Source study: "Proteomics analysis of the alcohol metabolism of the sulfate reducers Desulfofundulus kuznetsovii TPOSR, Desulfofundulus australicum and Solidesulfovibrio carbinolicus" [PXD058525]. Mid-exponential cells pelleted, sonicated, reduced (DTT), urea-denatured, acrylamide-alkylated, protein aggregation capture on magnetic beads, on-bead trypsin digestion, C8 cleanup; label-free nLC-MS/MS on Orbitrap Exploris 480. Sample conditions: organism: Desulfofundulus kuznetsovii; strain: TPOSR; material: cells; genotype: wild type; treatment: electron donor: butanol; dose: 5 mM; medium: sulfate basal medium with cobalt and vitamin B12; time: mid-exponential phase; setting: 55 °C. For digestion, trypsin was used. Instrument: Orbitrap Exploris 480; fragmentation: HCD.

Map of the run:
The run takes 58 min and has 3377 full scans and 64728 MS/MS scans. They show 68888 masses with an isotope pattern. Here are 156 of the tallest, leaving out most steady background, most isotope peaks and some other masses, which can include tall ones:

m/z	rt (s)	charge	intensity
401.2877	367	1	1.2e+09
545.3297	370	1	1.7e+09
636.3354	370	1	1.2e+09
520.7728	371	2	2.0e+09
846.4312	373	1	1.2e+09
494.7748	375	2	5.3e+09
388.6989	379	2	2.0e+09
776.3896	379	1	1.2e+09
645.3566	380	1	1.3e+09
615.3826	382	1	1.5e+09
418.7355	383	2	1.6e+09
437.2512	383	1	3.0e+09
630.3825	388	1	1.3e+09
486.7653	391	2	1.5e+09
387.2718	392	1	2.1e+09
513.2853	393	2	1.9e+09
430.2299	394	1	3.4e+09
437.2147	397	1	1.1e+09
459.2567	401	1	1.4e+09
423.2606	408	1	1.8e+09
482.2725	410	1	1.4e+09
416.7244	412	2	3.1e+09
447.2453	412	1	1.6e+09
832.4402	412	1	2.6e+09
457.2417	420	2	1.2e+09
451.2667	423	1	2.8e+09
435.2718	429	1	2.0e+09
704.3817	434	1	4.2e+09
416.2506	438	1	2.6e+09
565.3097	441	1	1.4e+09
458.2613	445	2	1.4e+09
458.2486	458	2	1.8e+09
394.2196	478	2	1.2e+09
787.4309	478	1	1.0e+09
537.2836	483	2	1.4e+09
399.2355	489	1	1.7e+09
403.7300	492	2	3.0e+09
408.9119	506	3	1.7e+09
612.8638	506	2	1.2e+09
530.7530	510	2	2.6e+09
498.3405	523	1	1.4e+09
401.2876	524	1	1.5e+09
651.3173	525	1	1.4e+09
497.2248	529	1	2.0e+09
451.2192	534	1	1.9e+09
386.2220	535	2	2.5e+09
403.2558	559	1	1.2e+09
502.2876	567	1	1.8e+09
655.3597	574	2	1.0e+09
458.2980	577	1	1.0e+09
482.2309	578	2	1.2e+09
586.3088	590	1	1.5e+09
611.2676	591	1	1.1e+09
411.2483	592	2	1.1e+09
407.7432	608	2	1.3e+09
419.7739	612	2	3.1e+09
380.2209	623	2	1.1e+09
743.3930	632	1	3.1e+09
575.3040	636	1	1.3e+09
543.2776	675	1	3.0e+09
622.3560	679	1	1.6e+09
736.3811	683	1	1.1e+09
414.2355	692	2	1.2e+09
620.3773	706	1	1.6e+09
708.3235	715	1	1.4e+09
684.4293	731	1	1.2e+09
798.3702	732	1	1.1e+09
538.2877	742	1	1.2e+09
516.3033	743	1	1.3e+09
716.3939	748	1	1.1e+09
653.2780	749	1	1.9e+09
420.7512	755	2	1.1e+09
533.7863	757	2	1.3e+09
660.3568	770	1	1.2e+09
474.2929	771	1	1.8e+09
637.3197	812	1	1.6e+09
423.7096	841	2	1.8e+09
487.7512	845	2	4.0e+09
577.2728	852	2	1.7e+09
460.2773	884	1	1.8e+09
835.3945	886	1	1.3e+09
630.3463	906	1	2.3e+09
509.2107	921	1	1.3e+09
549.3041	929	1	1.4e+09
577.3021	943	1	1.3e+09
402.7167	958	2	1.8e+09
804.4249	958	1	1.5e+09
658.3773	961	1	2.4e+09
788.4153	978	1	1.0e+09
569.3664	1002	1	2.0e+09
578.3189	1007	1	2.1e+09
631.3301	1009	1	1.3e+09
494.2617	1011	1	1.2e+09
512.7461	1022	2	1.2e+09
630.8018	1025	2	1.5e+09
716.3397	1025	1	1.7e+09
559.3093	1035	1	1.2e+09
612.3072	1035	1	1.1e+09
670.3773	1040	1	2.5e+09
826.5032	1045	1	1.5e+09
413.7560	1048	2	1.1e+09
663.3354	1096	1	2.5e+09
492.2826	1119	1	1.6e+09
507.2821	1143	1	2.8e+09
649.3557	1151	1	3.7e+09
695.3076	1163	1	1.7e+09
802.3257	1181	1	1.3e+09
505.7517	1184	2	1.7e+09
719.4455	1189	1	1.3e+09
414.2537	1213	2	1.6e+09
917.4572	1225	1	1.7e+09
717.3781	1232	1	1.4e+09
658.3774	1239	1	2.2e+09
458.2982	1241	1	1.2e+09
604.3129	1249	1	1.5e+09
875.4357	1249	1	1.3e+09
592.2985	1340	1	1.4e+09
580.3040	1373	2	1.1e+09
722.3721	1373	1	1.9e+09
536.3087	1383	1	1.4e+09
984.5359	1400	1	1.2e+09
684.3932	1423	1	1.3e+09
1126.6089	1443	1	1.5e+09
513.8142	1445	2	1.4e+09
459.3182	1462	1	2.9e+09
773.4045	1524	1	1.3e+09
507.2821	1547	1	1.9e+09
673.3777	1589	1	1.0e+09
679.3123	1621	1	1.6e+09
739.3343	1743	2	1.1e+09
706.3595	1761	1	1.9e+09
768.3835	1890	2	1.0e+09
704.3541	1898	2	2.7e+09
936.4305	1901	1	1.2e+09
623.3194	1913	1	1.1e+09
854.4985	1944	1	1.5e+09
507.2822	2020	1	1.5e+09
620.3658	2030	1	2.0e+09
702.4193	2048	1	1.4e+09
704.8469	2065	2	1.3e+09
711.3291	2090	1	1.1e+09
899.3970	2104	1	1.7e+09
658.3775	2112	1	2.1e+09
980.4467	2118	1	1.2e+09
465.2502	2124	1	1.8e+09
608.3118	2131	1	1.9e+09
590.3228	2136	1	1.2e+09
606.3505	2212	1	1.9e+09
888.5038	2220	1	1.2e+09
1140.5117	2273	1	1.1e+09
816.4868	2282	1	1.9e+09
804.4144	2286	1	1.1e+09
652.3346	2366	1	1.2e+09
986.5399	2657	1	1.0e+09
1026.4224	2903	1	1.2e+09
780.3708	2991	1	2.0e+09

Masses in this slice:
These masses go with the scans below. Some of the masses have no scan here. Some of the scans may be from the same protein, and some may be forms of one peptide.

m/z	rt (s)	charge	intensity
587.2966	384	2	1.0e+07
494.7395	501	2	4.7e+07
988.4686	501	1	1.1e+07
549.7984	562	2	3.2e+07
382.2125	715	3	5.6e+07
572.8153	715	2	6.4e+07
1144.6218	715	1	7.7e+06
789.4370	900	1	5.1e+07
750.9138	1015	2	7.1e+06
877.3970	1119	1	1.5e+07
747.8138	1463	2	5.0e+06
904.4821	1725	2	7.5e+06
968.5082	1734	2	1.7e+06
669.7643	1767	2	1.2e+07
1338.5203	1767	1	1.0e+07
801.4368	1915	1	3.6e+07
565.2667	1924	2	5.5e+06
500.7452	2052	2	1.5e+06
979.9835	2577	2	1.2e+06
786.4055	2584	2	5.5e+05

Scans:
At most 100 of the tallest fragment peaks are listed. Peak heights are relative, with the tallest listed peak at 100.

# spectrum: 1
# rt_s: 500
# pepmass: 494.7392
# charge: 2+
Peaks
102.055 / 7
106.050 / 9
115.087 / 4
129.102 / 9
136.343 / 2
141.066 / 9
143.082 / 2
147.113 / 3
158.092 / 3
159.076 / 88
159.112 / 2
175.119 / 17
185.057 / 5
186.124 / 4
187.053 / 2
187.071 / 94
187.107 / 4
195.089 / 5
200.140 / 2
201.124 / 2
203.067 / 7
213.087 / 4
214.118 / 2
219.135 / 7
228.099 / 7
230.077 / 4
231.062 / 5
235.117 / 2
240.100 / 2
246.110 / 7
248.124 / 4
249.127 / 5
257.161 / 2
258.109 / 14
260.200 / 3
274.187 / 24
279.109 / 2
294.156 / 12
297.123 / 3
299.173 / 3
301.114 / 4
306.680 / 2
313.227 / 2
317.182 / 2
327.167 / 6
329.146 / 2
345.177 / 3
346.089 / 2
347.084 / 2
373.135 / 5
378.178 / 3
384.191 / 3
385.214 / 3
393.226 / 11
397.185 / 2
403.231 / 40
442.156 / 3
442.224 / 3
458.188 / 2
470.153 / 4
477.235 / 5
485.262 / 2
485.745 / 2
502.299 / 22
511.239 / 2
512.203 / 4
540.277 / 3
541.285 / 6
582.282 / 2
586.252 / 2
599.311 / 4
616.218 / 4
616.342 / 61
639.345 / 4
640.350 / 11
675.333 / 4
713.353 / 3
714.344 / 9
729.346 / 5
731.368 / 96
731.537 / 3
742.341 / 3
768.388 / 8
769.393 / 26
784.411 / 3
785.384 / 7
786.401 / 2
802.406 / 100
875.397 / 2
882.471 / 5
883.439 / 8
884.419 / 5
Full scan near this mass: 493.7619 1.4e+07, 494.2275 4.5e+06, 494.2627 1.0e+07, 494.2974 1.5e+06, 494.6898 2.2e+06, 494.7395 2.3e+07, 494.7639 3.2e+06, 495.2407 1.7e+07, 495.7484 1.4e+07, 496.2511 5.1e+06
Ions assigned: 102.055 = E immonium, 115.087 = int(AA-CO), 143.082 = int(AA), 158.092 = y1-NH3, 159.076 = a2, 175.119 = y1, 186.124 = int(NV-CO), 187.071 = b2, 214.118 = int(NV), 230.077 = int(DN), 240.100 = b3-H2O, 257.161 = y2-NH3, 258.109 = b3, 274.187 = y2, 301.114 = int(ADN), 329.146 = int(DNV), 373.135 = b4, 403.231 = y3, 458.188 = int(DNVE), 470.153 = b5-NH3, 502.299 = y4, 586.252 = b6, 599.311 = y5-NH3, 616.342 = y5, 713.353 = y6-H2O, 714.344 = y6-NH3, 731.368 = y6, 785.384 = y7-NH3, 802.406 = y7
Potential peptides:
#1 DAADNVEVR, probability 99%

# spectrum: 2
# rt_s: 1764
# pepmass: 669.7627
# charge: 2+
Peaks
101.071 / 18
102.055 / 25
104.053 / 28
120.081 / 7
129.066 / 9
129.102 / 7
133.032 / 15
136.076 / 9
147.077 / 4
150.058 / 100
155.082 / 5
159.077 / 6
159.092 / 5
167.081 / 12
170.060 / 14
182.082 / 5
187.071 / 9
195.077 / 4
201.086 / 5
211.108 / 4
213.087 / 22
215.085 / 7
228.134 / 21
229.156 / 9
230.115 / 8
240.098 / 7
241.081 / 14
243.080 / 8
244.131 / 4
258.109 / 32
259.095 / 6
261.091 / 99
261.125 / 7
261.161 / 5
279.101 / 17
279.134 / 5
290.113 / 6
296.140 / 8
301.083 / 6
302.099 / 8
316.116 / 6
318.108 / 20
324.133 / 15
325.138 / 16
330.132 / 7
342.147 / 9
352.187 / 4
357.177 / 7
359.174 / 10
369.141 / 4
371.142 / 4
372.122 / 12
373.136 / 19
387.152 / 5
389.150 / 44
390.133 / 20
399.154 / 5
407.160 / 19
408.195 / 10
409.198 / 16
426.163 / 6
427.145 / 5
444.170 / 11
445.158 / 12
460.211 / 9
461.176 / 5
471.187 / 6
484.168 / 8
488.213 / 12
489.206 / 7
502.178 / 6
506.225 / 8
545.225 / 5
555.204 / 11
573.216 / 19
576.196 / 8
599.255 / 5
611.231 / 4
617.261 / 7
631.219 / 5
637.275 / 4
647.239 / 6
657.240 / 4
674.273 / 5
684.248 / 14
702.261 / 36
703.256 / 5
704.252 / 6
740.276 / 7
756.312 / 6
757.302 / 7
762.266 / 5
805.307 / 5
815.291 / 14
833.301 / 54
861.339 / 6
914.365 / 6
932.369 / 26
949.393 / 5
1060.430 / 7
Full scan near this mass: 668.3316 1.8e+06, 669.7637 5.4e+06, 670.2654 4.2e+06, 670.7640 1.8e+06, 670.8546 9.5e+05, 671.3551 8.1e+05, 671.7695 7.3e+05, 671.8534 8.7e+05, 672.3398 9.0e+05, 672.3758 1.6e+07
Ions assigned: 101.071 = a2, 102.055 = E immonium, 104.053 = M immonium, 129.066 = b2, 150.058 = y1, 159.077 = int(GE-CO), 187.071 = int(GE), 201.086 = int(AE), 228.134 = int(VQ), 230.115 = a3, 240.098 = b3-H2O, 241.081 = int(EE-H2O), 258.109 = b3, 259.095 = int(EE), 261.091 = y2-H2O, 279.101 = y2, 302.099 = int(GED), 316.116 = int(EDA), 330.132 = int(AEE), 357.177 = int(VQE), 359.174 = int(MVQ), 373.136 = b4, 389.150 = y3-H2O, 390.133 = y3-NH3, 407.160 = y3, 426.163 = b5-H2O, 444.170 = b5, 445.158 = int(EDAE), 488.213 = y4-H2O, 489.206 = y4-NH3, 506.225 = y4, 545.225 = a6, 555.204 = b6-H2O, 573.216 = b6, 637.275 = y5, 684.248 = b7-H2O, 702.261 = b7, 805.307 = a8, 815.291 = b8-H2O, 833.301 = b8, 914.365 = b9-H2O, 932.369 = b9, 1060.430 = b10
Potential peptides:
#1 AGEDAEEMVQEM, probability 99%

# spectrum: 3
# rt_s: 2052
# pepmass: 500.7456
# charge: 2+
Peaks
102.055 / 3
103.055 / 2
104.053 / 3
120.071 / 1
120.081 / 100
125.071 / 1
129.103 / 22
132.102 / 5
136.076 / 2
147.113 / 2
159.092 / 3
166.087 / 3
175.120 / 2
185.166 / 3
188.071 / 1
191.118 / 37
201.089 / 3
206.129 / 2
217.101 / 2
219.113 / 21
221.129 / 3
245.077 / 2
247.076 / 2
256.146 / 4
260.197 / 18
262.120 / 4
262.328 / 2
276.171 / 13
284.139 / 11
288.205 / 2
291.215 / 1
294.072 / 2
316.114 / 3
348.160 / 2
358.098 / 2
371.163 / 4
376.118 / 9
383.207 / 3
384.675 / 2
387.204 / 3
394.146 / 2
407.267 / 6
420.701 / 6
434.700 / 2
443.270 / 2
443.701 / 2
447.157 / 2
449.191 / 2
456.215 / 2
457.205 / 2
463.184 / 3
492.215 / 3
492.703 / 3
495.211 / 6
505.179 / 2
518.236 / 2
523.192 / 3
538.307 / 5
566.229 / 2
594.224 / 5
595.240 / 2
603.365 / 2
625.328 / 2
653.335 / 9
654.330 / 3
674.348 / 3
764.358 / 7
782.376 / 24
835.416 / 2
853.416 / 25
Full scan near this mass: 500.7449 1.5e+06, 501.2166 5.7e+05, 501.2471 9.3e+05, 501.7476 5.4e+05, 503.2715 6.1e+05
Ions assigned: 102.055 = E immonium, 104.053 = M immonium, 120.081 = F immonium, 132.102 = y1, 191.118 = a2, 201.089 = int(AE), 219.113 = b2, 245.077 = int(ED), 247.076 = int(DM), 260.197 = y2, 276.171 = int(FK), 316.114 = int(AED), 348.160 = b3, 376.118 = int(EDM), 394.146 = int(DMF), 407.267 = y3, 447.157 = int(AEDM), 463.184 = b4, 538.307 = y4, 566.229 = a5, 594.224 = b5, 653.335 = y5, 782.376 = y6, 853.416 = y7
Potential peptides:
#1 FAEDMFKL, probability 99%

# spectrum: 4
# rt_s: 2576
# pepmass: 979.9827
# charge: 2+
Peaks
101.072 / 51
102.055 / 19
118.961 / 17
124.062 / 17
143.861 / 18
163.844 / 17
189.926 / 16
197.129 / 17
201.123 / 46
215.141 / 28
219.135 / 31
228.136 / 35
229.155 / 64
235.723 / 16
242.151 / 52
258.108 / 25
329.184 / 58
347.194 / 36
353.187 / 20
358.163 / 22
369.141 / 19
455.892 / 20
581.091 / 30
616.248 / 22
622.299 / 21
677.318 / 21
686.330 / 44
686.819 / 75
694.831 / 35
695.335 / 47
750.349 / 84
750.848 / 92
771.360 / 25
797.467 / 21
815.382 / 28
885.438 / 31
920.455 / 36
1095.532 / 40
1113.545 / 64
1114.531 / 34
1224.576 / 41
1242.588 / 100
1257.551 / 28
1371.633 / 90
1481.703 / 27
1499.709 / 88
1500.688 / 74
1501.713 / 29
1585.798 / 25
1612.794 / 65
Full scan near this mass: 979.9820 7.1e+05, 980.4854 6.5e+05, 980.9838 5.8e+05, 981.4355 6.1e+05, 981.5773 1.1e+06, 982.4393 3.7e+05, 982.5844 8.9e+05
Ions assigned: 101.072 = Q immonium, 102.055 = a1, 201.123 = y2-H2O, 215.141 = a2, 219.135 = y2, 228.136 = int(QV), 242.151 = int(QI), 258.108 = int(EQ), 329.184 = y3-H2O, 347.194 = y3, 358.163 = b3, 616.248 = b5, 677.318 = b11-H2O++, 750.349 = b12++, 750.848 = b12++ isotope, 885.438 = b7, 920.455 = b15++, 1095.532 = b9-H2O, 1113.545 = b9, 1224.576 = b10-H2O, 1242.588 = b10, 1371.633 = b11
Potential peptides:
#1 ELDEEIRDLEEQIQVT, probability 99%

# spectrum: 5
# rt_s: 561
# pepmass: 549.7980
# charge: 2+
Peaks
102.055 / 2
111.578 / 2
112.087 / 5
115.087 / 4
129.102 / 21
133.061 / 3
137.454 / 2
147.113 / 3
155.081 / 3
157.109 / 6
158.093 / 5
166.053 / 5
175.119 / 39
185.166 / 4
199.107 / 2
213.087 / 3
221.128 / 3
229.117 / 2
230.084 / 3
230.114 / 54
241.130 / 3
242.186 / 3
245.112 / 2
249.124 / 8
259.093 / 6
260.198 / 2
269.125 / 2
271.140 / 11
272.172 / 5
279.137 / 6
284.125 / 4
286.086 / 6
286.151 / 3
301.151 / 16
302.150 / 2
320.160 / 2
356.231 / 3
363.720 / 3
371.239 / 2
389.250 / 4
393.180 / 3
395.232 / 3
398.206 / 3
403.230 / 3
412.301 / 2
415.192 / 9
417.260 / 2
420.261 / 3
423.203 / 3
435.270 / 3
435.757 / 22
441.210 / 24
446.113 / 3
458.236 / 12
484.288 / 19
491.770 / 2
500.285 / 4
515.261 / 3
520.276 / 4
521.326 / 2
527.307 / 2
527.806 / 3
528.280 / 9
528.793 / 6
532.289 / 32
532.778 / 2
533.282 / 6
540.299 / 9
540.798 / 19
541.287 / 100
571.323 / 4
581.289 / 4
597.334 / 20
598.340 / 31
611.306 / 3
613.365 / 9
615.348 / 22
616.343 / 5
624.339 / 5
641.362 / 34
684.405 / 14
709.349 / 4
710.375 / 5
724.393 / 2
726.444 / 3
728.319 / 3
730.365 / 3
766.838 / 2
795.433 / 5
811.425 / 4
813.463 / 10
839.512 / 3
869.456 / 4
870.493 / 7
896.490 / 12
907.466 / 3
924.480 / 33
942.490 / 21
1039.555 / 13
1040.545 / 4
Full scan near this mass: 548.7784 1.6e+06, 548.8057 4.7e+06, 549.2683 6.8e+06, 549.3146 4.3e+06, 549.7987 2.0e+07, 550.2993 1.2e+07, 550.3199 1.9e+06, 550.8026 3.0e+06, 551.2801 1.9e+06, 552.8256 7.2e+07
Ions assigned: 102.055 = E immonium, 112.087 = R-NH3 immonium, 157.109 = y1-H2O, 158.093 = y1-NH3, 175.119 = y1, 269.125 = b2-NH3, 284.125 = int(PGE), 286.151 = b2, 415.192 = b3, 441.210 = y4-NH3, 458.236 = y4, 500.285 = a4, 528.280 = b4, 540.798 = p-H2O++, 541.287 = p-NH3++, 571.323 = y5, 613.365 = a5, 624.339 = b5-NH3, 641.362 = b5, 684.405 = y6, 795.433 = b7, 896.490 = a8, 924.480 = b8, 942.490 = y8
Potential peptides:
#1 REEILPGER, probability 99%

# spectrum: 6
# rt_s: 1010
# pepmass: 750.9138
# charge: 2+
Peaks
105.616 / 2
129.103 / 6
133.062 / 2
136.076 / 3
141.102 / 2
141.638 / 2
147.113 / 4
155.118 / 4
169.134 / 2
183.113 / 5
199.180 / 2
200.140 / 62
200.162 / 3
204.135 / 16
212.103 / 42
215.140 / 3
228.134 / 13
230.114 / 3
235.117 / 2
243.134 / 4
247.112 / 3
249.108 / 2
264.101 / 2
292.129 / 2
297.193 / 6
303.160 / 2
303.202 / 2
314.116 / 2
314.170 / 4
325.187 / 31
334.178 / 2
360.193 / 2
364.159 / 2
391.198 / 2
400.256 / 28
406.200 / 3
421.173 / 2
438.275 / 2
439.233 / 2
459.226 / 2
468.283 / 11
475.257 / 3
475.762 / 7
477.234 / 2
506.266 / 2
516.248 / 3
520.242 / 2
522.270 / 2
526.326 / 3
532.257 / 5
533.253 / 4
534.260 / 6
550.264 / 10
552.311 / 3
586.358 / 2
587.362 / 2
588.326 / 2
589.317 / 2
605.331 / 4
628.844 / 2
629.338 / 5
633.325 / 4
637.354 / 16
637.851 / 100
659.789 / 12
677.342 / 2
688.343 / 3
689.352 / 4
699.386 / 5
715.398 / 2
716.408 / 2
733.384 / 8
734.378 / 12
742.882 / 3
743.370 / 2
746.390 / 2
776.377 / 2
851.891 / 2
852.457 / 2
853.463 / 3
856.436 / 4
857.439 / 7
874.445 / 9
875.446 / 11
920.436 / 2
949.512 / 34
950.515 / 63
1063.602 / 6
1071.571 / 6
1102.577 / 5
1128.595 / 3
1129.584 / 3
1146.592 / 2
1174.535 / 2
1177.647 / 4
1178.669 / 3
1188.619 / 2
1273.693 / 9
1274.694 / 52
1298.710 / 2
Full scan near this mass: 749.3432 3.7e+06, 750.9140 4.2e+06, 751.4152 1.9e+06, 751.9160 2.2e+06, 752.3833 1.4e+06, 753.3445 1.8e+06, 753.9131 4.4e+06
Ions assigned: 129.103 = y1-H2O, 147.113 = y1, 200.140 = a2, 204.135 = y2, 228.134 = b2, 297.193 = a3, 303.202 = y3, 325.187 = b3, 364.159 = int(PHE), 400.256 = y4, 438.275 = int(IPNI), 439.233 = b4, 475.257 = y9++, 550.264 = int(PHESV), 552.311 = b5, 586.358 = y6, 637.354 = y12++, 688.343 = int(PNIPHE), 715.398 = y7, 852.457 = y8, 949.512 = y9, 1273.693 = y12
Potential peptides:
#1 NIPNIPHESVPVGK, probability 99%

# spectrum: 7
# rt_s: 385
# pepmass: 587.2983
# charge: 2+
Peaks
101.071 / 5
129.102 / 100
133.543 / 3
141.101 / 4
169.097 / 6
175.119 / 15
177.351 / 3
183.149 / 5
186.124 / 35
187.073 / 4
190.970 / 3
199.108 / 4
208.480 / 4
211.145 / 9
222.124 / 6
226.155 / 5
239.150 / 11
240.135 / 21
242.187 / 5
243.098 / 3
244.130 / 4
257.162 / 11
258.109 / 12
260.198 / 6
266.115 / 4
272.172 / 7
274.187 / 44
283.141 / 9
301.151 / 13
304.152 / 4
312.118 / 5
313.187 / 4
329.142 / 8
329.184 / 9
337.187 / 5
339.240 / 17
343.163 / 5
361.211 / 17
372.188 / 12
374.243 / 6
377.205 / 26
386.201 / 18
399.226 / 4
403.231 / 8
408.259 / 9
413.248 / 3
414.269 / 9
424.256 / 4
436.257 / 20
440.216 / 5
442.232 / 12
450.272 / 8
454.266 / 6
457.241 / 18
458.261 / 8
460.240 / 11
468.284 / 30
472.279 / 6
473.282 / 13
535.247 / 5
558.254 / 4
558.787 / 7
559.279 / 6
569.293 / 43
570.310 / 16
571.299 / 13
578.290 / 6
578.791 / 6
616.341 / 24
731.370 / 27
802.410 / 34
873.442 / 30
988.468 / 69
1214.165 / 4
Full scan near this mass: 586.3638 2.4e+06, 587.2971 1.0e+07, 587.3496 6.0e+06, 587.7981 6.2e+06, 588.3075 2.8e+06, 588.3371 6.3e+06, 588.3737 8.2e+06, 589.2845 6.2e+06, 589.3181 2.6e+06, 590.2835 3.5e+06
Against scan 1, the neutral mass is about 185.12 Da heavier. The peaks in common include that scan's y1, y2, y3, y5, y6 and y7. Moved by the same mass: scan 1's b2 to 372.188 (b4 here), b4 to 558.254 (b6 here).
Ions assigned: 169.097 = b2-NH3, 175.119 = y1, 186.124 = b2, 257.162 = y2-NH3, 258.109 = int(DAA), 274.187 = y2, 283.141 = b3-H2O, 301.151 = b3, 343.163 = int(NVE), 372.188 = b4, 386.201 = y3-NH3, 403.231 = y3, 442.232 = int(NVEV), 558.254 = b6, 558.787 = y10++, 578.290 = p-H2O++, 578.791 = p-H2O++ isotope, 616.341 = y5, 731.370 = y6, 802.410 = y7, 873.442 = y8, 988.468 = y9
Potential peptides:
#1 GKDAADNVEVR, probability 99%

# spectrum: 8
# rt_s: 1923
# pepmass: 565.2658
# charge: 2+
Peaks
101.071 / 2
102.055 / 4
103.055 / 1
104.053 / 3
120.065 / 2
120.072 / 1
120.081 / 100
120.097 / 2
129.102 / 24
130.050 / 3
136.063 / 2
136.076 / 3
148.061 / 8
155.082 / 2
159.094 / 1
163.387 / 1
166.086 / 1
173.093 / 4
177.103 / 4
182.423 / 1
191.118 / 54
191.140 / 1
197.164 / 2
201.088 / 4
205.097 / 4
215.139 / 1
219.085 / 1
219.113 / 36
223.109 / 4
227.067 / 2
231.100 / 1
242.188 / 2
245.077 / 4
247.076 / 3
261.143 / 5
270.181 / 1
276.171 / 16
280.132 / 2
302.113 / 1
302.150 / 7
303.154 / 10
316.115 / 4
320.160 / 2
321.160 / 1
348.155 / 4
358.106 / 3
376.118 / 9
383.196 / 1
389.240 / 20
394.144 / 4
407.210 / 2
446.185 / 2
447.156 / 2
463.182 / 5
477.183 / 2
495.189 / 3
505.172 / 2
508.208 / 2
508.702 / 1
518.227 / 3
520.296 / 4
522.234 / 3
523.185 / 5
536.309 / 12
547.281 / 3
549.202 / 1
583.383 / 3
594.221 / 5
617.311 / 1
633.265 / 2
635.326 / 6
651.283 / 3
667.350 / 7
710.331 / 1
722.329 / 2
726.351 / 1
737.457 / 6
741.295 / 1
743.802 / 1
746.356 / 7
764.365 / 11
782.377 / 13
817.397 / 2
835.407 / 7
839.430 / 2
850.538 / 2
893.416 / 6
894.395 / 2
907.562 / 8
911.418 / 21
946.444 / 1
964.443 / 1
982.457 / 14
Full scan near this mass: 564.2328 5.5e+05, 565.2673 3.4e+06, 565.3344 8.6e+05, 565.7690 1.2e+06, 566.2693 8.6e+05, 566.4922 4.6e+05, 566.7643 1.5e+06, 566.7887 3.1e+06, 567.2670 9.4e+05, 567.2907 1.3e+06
Compared with scan 3, the neutral mass is about 129.04 Da heavier. The peaks in common include that scan's b2, b3, b4 and b5. Shifted by that mass: scan 3's y1 to 261.143 (y2 here), y2 to 389.240 (y3 here), y3 to 536.309 (y4 here), y4 to 667.350 (y5 here), y5 to 782.377 (y6 here).
Ions assigned: 102.055 = E immonium, 104.053 = M immonium, 120.081 = F immonium, 130.050 = y1-H2O, 148.061 = y1, 173.093 = int(AE-CO), 191.118 = a2, 201.088 = int(AE), 219.113 = b2, 227.067 = int(ED-H2O), 242.188 = int(KL), 245.077 = int(ED), 247.076 = int(DM), 261.143 = y2, 276.171 = int(FK), 316.115 = int(AED), 320.160 = a3, 348.155 = b3, 358.106 = int(EDM-H2O), 376.118 = int(EDM), 389.240 = y3, 394.144 = int(DMF), 407.210 = int(MFK), 447.156 = int(AEDM), 463.182 = b4, 520.296 = int(MFKL), 523.185 = int(EDMF), 536.309 = y4, 594.221 = b5, 667.350 = y5, 741.295 = b6, 764.365 = y6-H2O, 782.377 = y6, 893.416 = y7-H2O, 894.395 = y7-NH3, 911.418 = y7
Potential peptides:
#1 FAEDMFKLE, probability 99%

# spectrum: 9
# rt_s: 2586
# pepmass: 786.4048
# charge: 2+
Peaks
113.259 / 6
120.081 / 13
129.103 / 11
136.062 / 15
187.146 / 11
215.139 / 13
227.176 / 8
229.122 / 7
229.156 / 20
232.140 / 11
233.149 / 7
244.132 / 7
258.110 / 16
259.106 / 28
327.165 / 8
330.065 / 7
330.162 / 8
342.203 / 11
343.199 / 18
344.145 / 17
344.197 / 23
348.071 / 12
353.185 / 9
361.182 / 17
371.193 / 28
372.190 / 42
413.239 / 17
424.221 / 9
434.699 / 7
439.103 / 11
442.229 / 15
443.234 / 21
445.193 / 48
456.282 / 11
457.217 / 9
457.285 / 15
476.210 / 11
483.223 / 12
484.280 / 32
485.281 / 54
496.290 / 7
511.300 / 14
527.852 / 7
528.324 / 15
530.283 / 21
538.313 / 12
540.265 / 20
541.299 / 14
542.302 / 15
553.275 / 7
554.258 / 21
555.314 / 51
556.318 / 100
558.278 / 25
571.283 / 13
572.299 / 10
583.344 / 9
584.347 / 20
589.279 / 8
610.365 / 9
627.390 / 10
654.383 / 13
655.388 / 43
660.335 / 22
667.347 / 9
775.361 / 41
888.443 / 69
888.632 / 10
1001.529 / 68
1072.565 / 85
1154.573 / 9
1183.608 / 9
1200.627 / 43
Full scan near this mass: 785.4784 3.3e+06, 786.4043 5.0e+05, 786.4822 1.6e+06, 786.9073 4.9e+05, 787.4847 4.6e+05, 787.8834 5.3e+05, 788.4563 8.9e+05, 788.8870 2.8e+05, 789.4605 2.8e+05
Ions assigned: 232.140 = y2, 259.106 = b3, 342.203 = int(ILD), 361.182 = y3, 372.190 = b4, 413.239 = int(AILD), 476.210 = y4, 483.223 = b5-NH3, 553.275 = b6-H2O, 554.258 = b6-NH3, 571.283 = b6, 660.335 = y6, 667.347 = b7-NH3, 775.361 = y7, 888.443 = y8, 1001.529 = y9, 1072.565 = y10, 1183.608 = y11-NH3, 1200.627 = y11
Potential peptides:
#1 GSNLQAILDAIDEGR, probability 99%

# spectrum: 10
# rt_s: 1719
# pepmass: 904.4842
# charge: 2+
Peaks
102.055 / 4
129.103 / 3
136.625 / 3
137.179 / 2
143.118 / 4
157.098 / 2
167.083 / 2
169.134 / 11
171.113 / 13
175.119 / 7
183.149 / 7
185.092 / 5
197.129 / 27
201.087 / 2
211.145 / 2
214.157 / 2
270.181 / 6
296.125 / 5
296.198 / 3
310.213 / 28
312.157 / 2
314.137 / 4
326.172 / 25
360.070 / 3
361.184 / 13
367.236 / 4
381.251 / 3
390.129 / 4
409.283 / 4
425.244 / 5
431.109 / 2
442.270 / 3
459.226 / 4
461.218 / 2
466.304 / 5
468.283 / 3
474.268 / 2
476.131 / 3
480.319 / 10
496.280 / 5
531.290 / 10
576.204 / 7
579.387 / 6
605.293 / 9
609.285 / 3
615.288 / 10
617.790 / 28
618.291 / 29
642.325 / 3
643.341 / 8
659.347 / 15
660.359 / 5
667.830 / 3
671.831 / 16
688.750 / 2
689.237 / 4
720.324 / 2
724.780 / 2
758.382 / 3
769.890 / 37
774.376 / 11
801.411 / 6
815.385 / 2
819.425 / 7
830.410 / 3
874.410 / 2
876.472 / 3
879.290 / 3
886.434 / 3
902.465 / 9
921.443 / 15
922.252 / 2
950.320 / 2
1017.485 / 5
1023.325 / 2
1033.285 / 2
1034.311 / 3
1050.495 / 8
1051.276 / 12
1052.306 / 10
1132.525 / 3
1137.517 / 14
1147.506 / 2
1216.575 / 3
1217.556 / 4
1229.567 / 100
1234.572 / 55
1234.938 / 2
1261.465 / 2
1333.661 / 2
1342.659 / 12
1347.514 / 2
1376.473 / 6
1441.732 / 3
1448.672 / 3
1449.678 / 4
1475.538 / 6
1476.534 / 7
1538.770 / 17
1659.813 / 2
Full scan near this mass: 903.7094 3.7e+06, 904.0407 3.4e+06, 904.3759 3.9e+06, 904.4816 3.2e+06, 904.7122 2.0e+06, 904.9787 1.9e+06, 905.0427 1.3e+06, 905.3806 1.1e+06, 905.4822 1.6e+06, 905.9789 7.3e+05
Ions assigned: 102.055 = E immonium, 143.118 = a2, 171.113 = b2, 175.119 = y1, 270.181 = b3, 296.125 = int(DTP-H2O), 296.198 = int(VVP), 310.213 = int(PVL), 314.137 = int(DTP), 326.172 = int(LPD), 361.184 = y3, 367.236 = b4, 409.283 = int(VPVL), 425.244 = int(VLPD), 466.304 = b5, 474.268 = y4, 579.387 = b6, 615.288 = y11++, 671.831 = y12++, 769.890 = y14++, 801.411 = y7, 819.425 = y15++, 902.465 = y8, 1017.485 = y9, 1132.525 = y10, 1229.567 = y11, 1342.659 = y12, 1441.732 = y13, 1538.770 = y14
Potential peptides:
#1 AVVPVLPDDTPETLADR, probability 90%

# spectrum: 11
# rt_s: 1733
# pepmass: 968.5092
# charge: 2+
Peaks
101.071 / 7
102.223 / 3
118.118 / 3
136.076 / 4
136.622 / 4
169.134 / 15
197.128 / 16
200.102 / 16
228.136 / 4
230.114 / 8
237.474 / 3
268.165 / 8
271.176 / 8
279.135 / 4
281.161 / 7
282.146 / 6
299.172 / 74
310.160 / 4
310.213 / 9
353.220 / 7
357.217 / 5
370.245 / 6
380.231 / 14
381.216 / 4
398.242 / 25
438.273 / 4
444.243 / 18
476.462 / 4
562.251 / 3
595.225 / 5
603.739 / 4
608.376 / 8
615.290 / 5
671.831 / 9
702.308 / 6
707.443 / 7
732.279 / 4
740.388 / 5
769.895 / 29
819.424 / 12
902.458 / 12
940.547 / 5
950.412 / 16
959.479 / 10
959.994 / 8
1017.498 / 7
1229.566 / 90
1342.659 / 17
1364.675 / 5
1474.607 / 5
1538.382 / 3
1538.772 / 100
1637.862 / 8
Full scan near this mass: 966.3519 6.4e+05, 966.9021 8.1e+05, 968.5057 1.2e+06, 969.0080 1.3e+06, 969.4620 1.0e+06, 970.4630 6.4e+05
Relative to scan 10, this peptide measures about 128.05 Da heavier. The peaks in common include that scan's y9, y11, y11++, y12, y12++, y14, y14++ and y15++. Moved by the same mass: that scan's b2 to 299.172 (b3 here), b6 to 707.443 (b7 here).
Ions assigned: 101.071 = a1, 169.134 = int(VP-CO), 197.128 = int(VP), 200.102 = b2, 271.176 = a3, 281.161 = b3-H2O, 282.146 = b3-NH3, 299.172 = b3, 310.213 = int(PVL), 370.245 = a4, 380.231 = b4-H2O, 381.216 = b4-NH3, 398.242 = b4, 615.290 = y11++, 671.831 = y12++, 707.443 = b7, 769.895 = y14++, 819.424 = y15++, 902.458 = y8, 959.994 = p-NH3++, 1017.498 = y9, 1229.566 = y11, 1342.659 = y12, 1538.772 = y14, 1637.862 = y15
Potential peptides:
#1 QAVVPVLPDDTPETLADR, probability 90%

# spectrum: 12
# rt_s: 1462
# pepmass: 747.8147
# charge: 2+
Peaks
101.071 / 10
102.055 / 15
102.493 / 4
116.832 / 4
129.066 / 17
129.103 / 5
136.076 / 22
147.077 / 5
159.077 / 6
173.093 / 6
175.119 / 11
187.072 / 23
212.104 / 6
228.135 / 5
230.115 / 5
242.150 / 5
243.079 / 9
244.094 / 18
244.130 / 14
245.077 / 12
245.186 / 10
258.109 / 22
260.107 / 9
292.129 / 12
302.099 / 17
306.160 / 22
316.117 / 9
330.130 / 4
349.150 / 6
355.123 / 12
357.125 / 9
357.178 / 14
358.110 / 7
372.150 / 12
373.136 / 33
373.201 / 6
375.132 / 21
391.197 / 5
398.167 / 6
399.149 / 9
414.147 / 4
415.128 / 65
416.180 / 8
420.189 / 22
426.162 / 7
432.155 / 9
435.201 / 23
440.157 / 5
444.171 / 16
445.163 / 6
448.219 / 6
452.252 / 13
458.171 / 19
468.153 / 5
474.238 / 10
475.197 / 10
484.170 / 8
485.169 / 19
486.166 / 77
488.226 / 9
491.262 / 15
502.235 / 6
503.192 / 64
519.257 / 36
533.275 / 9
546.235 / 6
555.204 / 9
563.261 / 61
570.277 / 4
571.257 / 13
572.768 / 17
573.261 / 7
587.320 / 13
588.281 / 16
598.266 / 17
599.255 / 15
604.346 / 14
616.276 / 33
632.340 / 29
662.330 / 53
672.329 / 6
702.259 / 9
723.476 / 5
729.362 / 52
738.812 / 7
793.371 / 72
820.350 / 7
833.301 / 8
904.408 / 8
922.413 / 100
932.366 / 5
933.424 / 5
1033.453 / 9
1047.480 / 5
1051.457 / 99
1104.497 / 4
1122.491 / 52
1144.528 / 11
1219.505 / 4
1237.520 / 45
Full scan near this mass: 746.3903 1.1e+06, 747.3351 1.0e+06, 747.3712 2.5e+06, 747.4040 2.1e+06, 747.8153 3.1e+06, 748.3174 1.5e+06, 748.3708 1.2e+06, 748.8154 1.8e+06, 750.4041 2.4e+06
Relative to scan 2, the neutral mass is about 156.10 Da heavier. Recurring here: scan 2's b2, b3, b4, b5, b7, b8 and b9. Moved by the same mass: that scan's y1 to 306.160 (y2 here), y2 to 435.201 (y3 here), y3 to 563.261 (y4 here), y4 to 662.330 (y5 here), y5 to 793.371 (y6 here).
Ions assigned: 101.071 = a2, 102.055 = E immonium, 129.066 = b2, 159.077 = int(GE-CO), 175.119 = y1, 187.072 = int(GE), 228.135 = int(VQ), 230.115 = a3, 245.077 = int(ED), 258.109 = b3, 302.099 = int(GED), 306.160 = y2, 316.117 = int(EDA), 330.130 = int(AEE), 355.123 = b4-H2O, 357.178 = int(VQE), 373.136 = b4, 416.180 = a5, 426.162 = b5-H2O, 435.201 = y3, 444.171 = b5, 546.235 = y4-NH3, 555.204 = b6-H2O, 563.261 = y4, 662.330 = y5, 702.259 = b7, 738.812 = p-H2O++, 793.371 = y6, 833.301 = b8, 904.408 = y7-H2O, 922.413 = y7, 932.366 = b9, 1033.453 = y8-H2O, 1051.457 = y8, 1122.491 = y9, 1219.505 = y10-H2O, 1237.520 = y10
Potential peptides:
#1 AGEDAEEMVQEMR, probability 99%

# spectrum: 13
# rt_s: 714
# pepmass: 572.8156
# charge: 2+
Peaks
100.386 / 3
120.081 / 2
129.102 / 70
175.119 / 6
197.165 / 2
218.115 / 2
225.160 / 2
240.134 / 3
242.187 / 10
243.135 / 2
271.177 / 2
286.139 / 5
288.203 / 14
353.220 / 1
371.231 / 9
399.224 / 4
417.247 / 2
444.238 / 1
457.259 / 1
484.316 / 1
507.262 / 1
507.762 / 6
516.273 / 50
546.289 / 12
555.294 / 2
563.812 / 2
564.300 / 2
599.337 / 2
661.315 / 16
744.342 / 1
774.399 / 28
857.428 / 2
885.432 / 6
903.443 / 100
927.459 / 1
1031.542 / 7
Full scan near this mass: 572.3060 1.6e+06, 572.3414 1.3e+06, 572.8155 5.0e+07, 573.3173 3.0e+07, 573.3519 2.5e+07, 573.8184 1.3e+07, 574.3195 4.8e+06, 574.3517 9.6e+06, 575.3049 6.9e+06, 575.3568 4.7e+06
Ions assigned: 175.119 = y1, 225.160 = b2-NH3, 242.187 = b2, 243.135 = int(EL), 271.177 = y2-NH3, 288.203 = y2, 353.220 = b3-H2O, 371.231 = b3, 417.247 = y3, 484.316 = b4, 507.262 = y8-H2O++, 507.762 = y8-NH3++, 516.273 = y8++, 546.289 = y4, 563.812 = p-H2O++, 564.300 = p-NH3++, 599.337 = b5, 661.315 = y5, 774.399 = y6, 857.428 = b7, 885.432 = y7-H2O, 903.443 = y7, 1031.542 = y8
Potential peptides:
#1 IKELDEEIR, probability 99%

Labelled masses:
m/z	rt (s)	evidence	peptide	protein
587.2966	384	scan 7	GKDAADNVEVR	serS
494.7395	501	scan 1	DAADNVEVR	serS
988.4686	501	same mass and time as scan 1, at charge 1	DAADNVEVR	serS
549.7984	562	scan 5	REEILPGER	serS
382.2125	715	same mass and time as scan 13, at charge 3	IKELDEEIR	serS
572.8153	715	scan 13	IKELDEEIR	serS
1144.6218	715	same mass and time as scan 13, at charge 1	IKELDEEIR	serS
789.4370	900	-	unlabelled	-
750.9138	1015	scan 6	NIPNIPHESVPVGK	serS
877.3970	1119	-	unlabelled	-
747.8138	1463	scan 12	AGEDAEEMVQEMR	serS
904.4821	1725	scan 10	AVVPVLPDDTPETLADR	purN
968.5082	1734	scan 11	QAVVPVLPDDTPETLADR	purN
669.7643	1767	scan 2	AGEDAEEMVQEM	serS
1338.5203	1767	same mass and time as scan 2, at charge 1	AGEDAEEMVQEM	serS
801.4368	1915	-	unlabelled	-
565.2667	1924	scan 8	FAEDMFKLE	serS
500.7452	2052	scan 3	FAEDMFKL	serS
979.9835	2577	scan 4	ELDEEIRDLEEQIQVT	serS
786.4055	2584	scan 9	GSNLQAILDAIDEGR	purN

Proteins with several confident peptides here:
- Scans 1, 2, 3, 4, 5, 6, 7, 8, 12 and 13: 10 peptides of Serine--tRNA ligase (serS, A0A1M6LFE2, Desulfofundulus thermosubterraneus). These scans cover residues 64-76, 82-99, 102-124, 213-221 and 240-248 of its 424 residues.
- Scans 9, 10 and 11: 3 peptides of Phosphoribosylglycinamide formyltransferase (purN, A0A1M6IVC9, Desulfofundulus thermosubterraneus). These scans cover residues 14-28 and 154-171 of its 204 residues.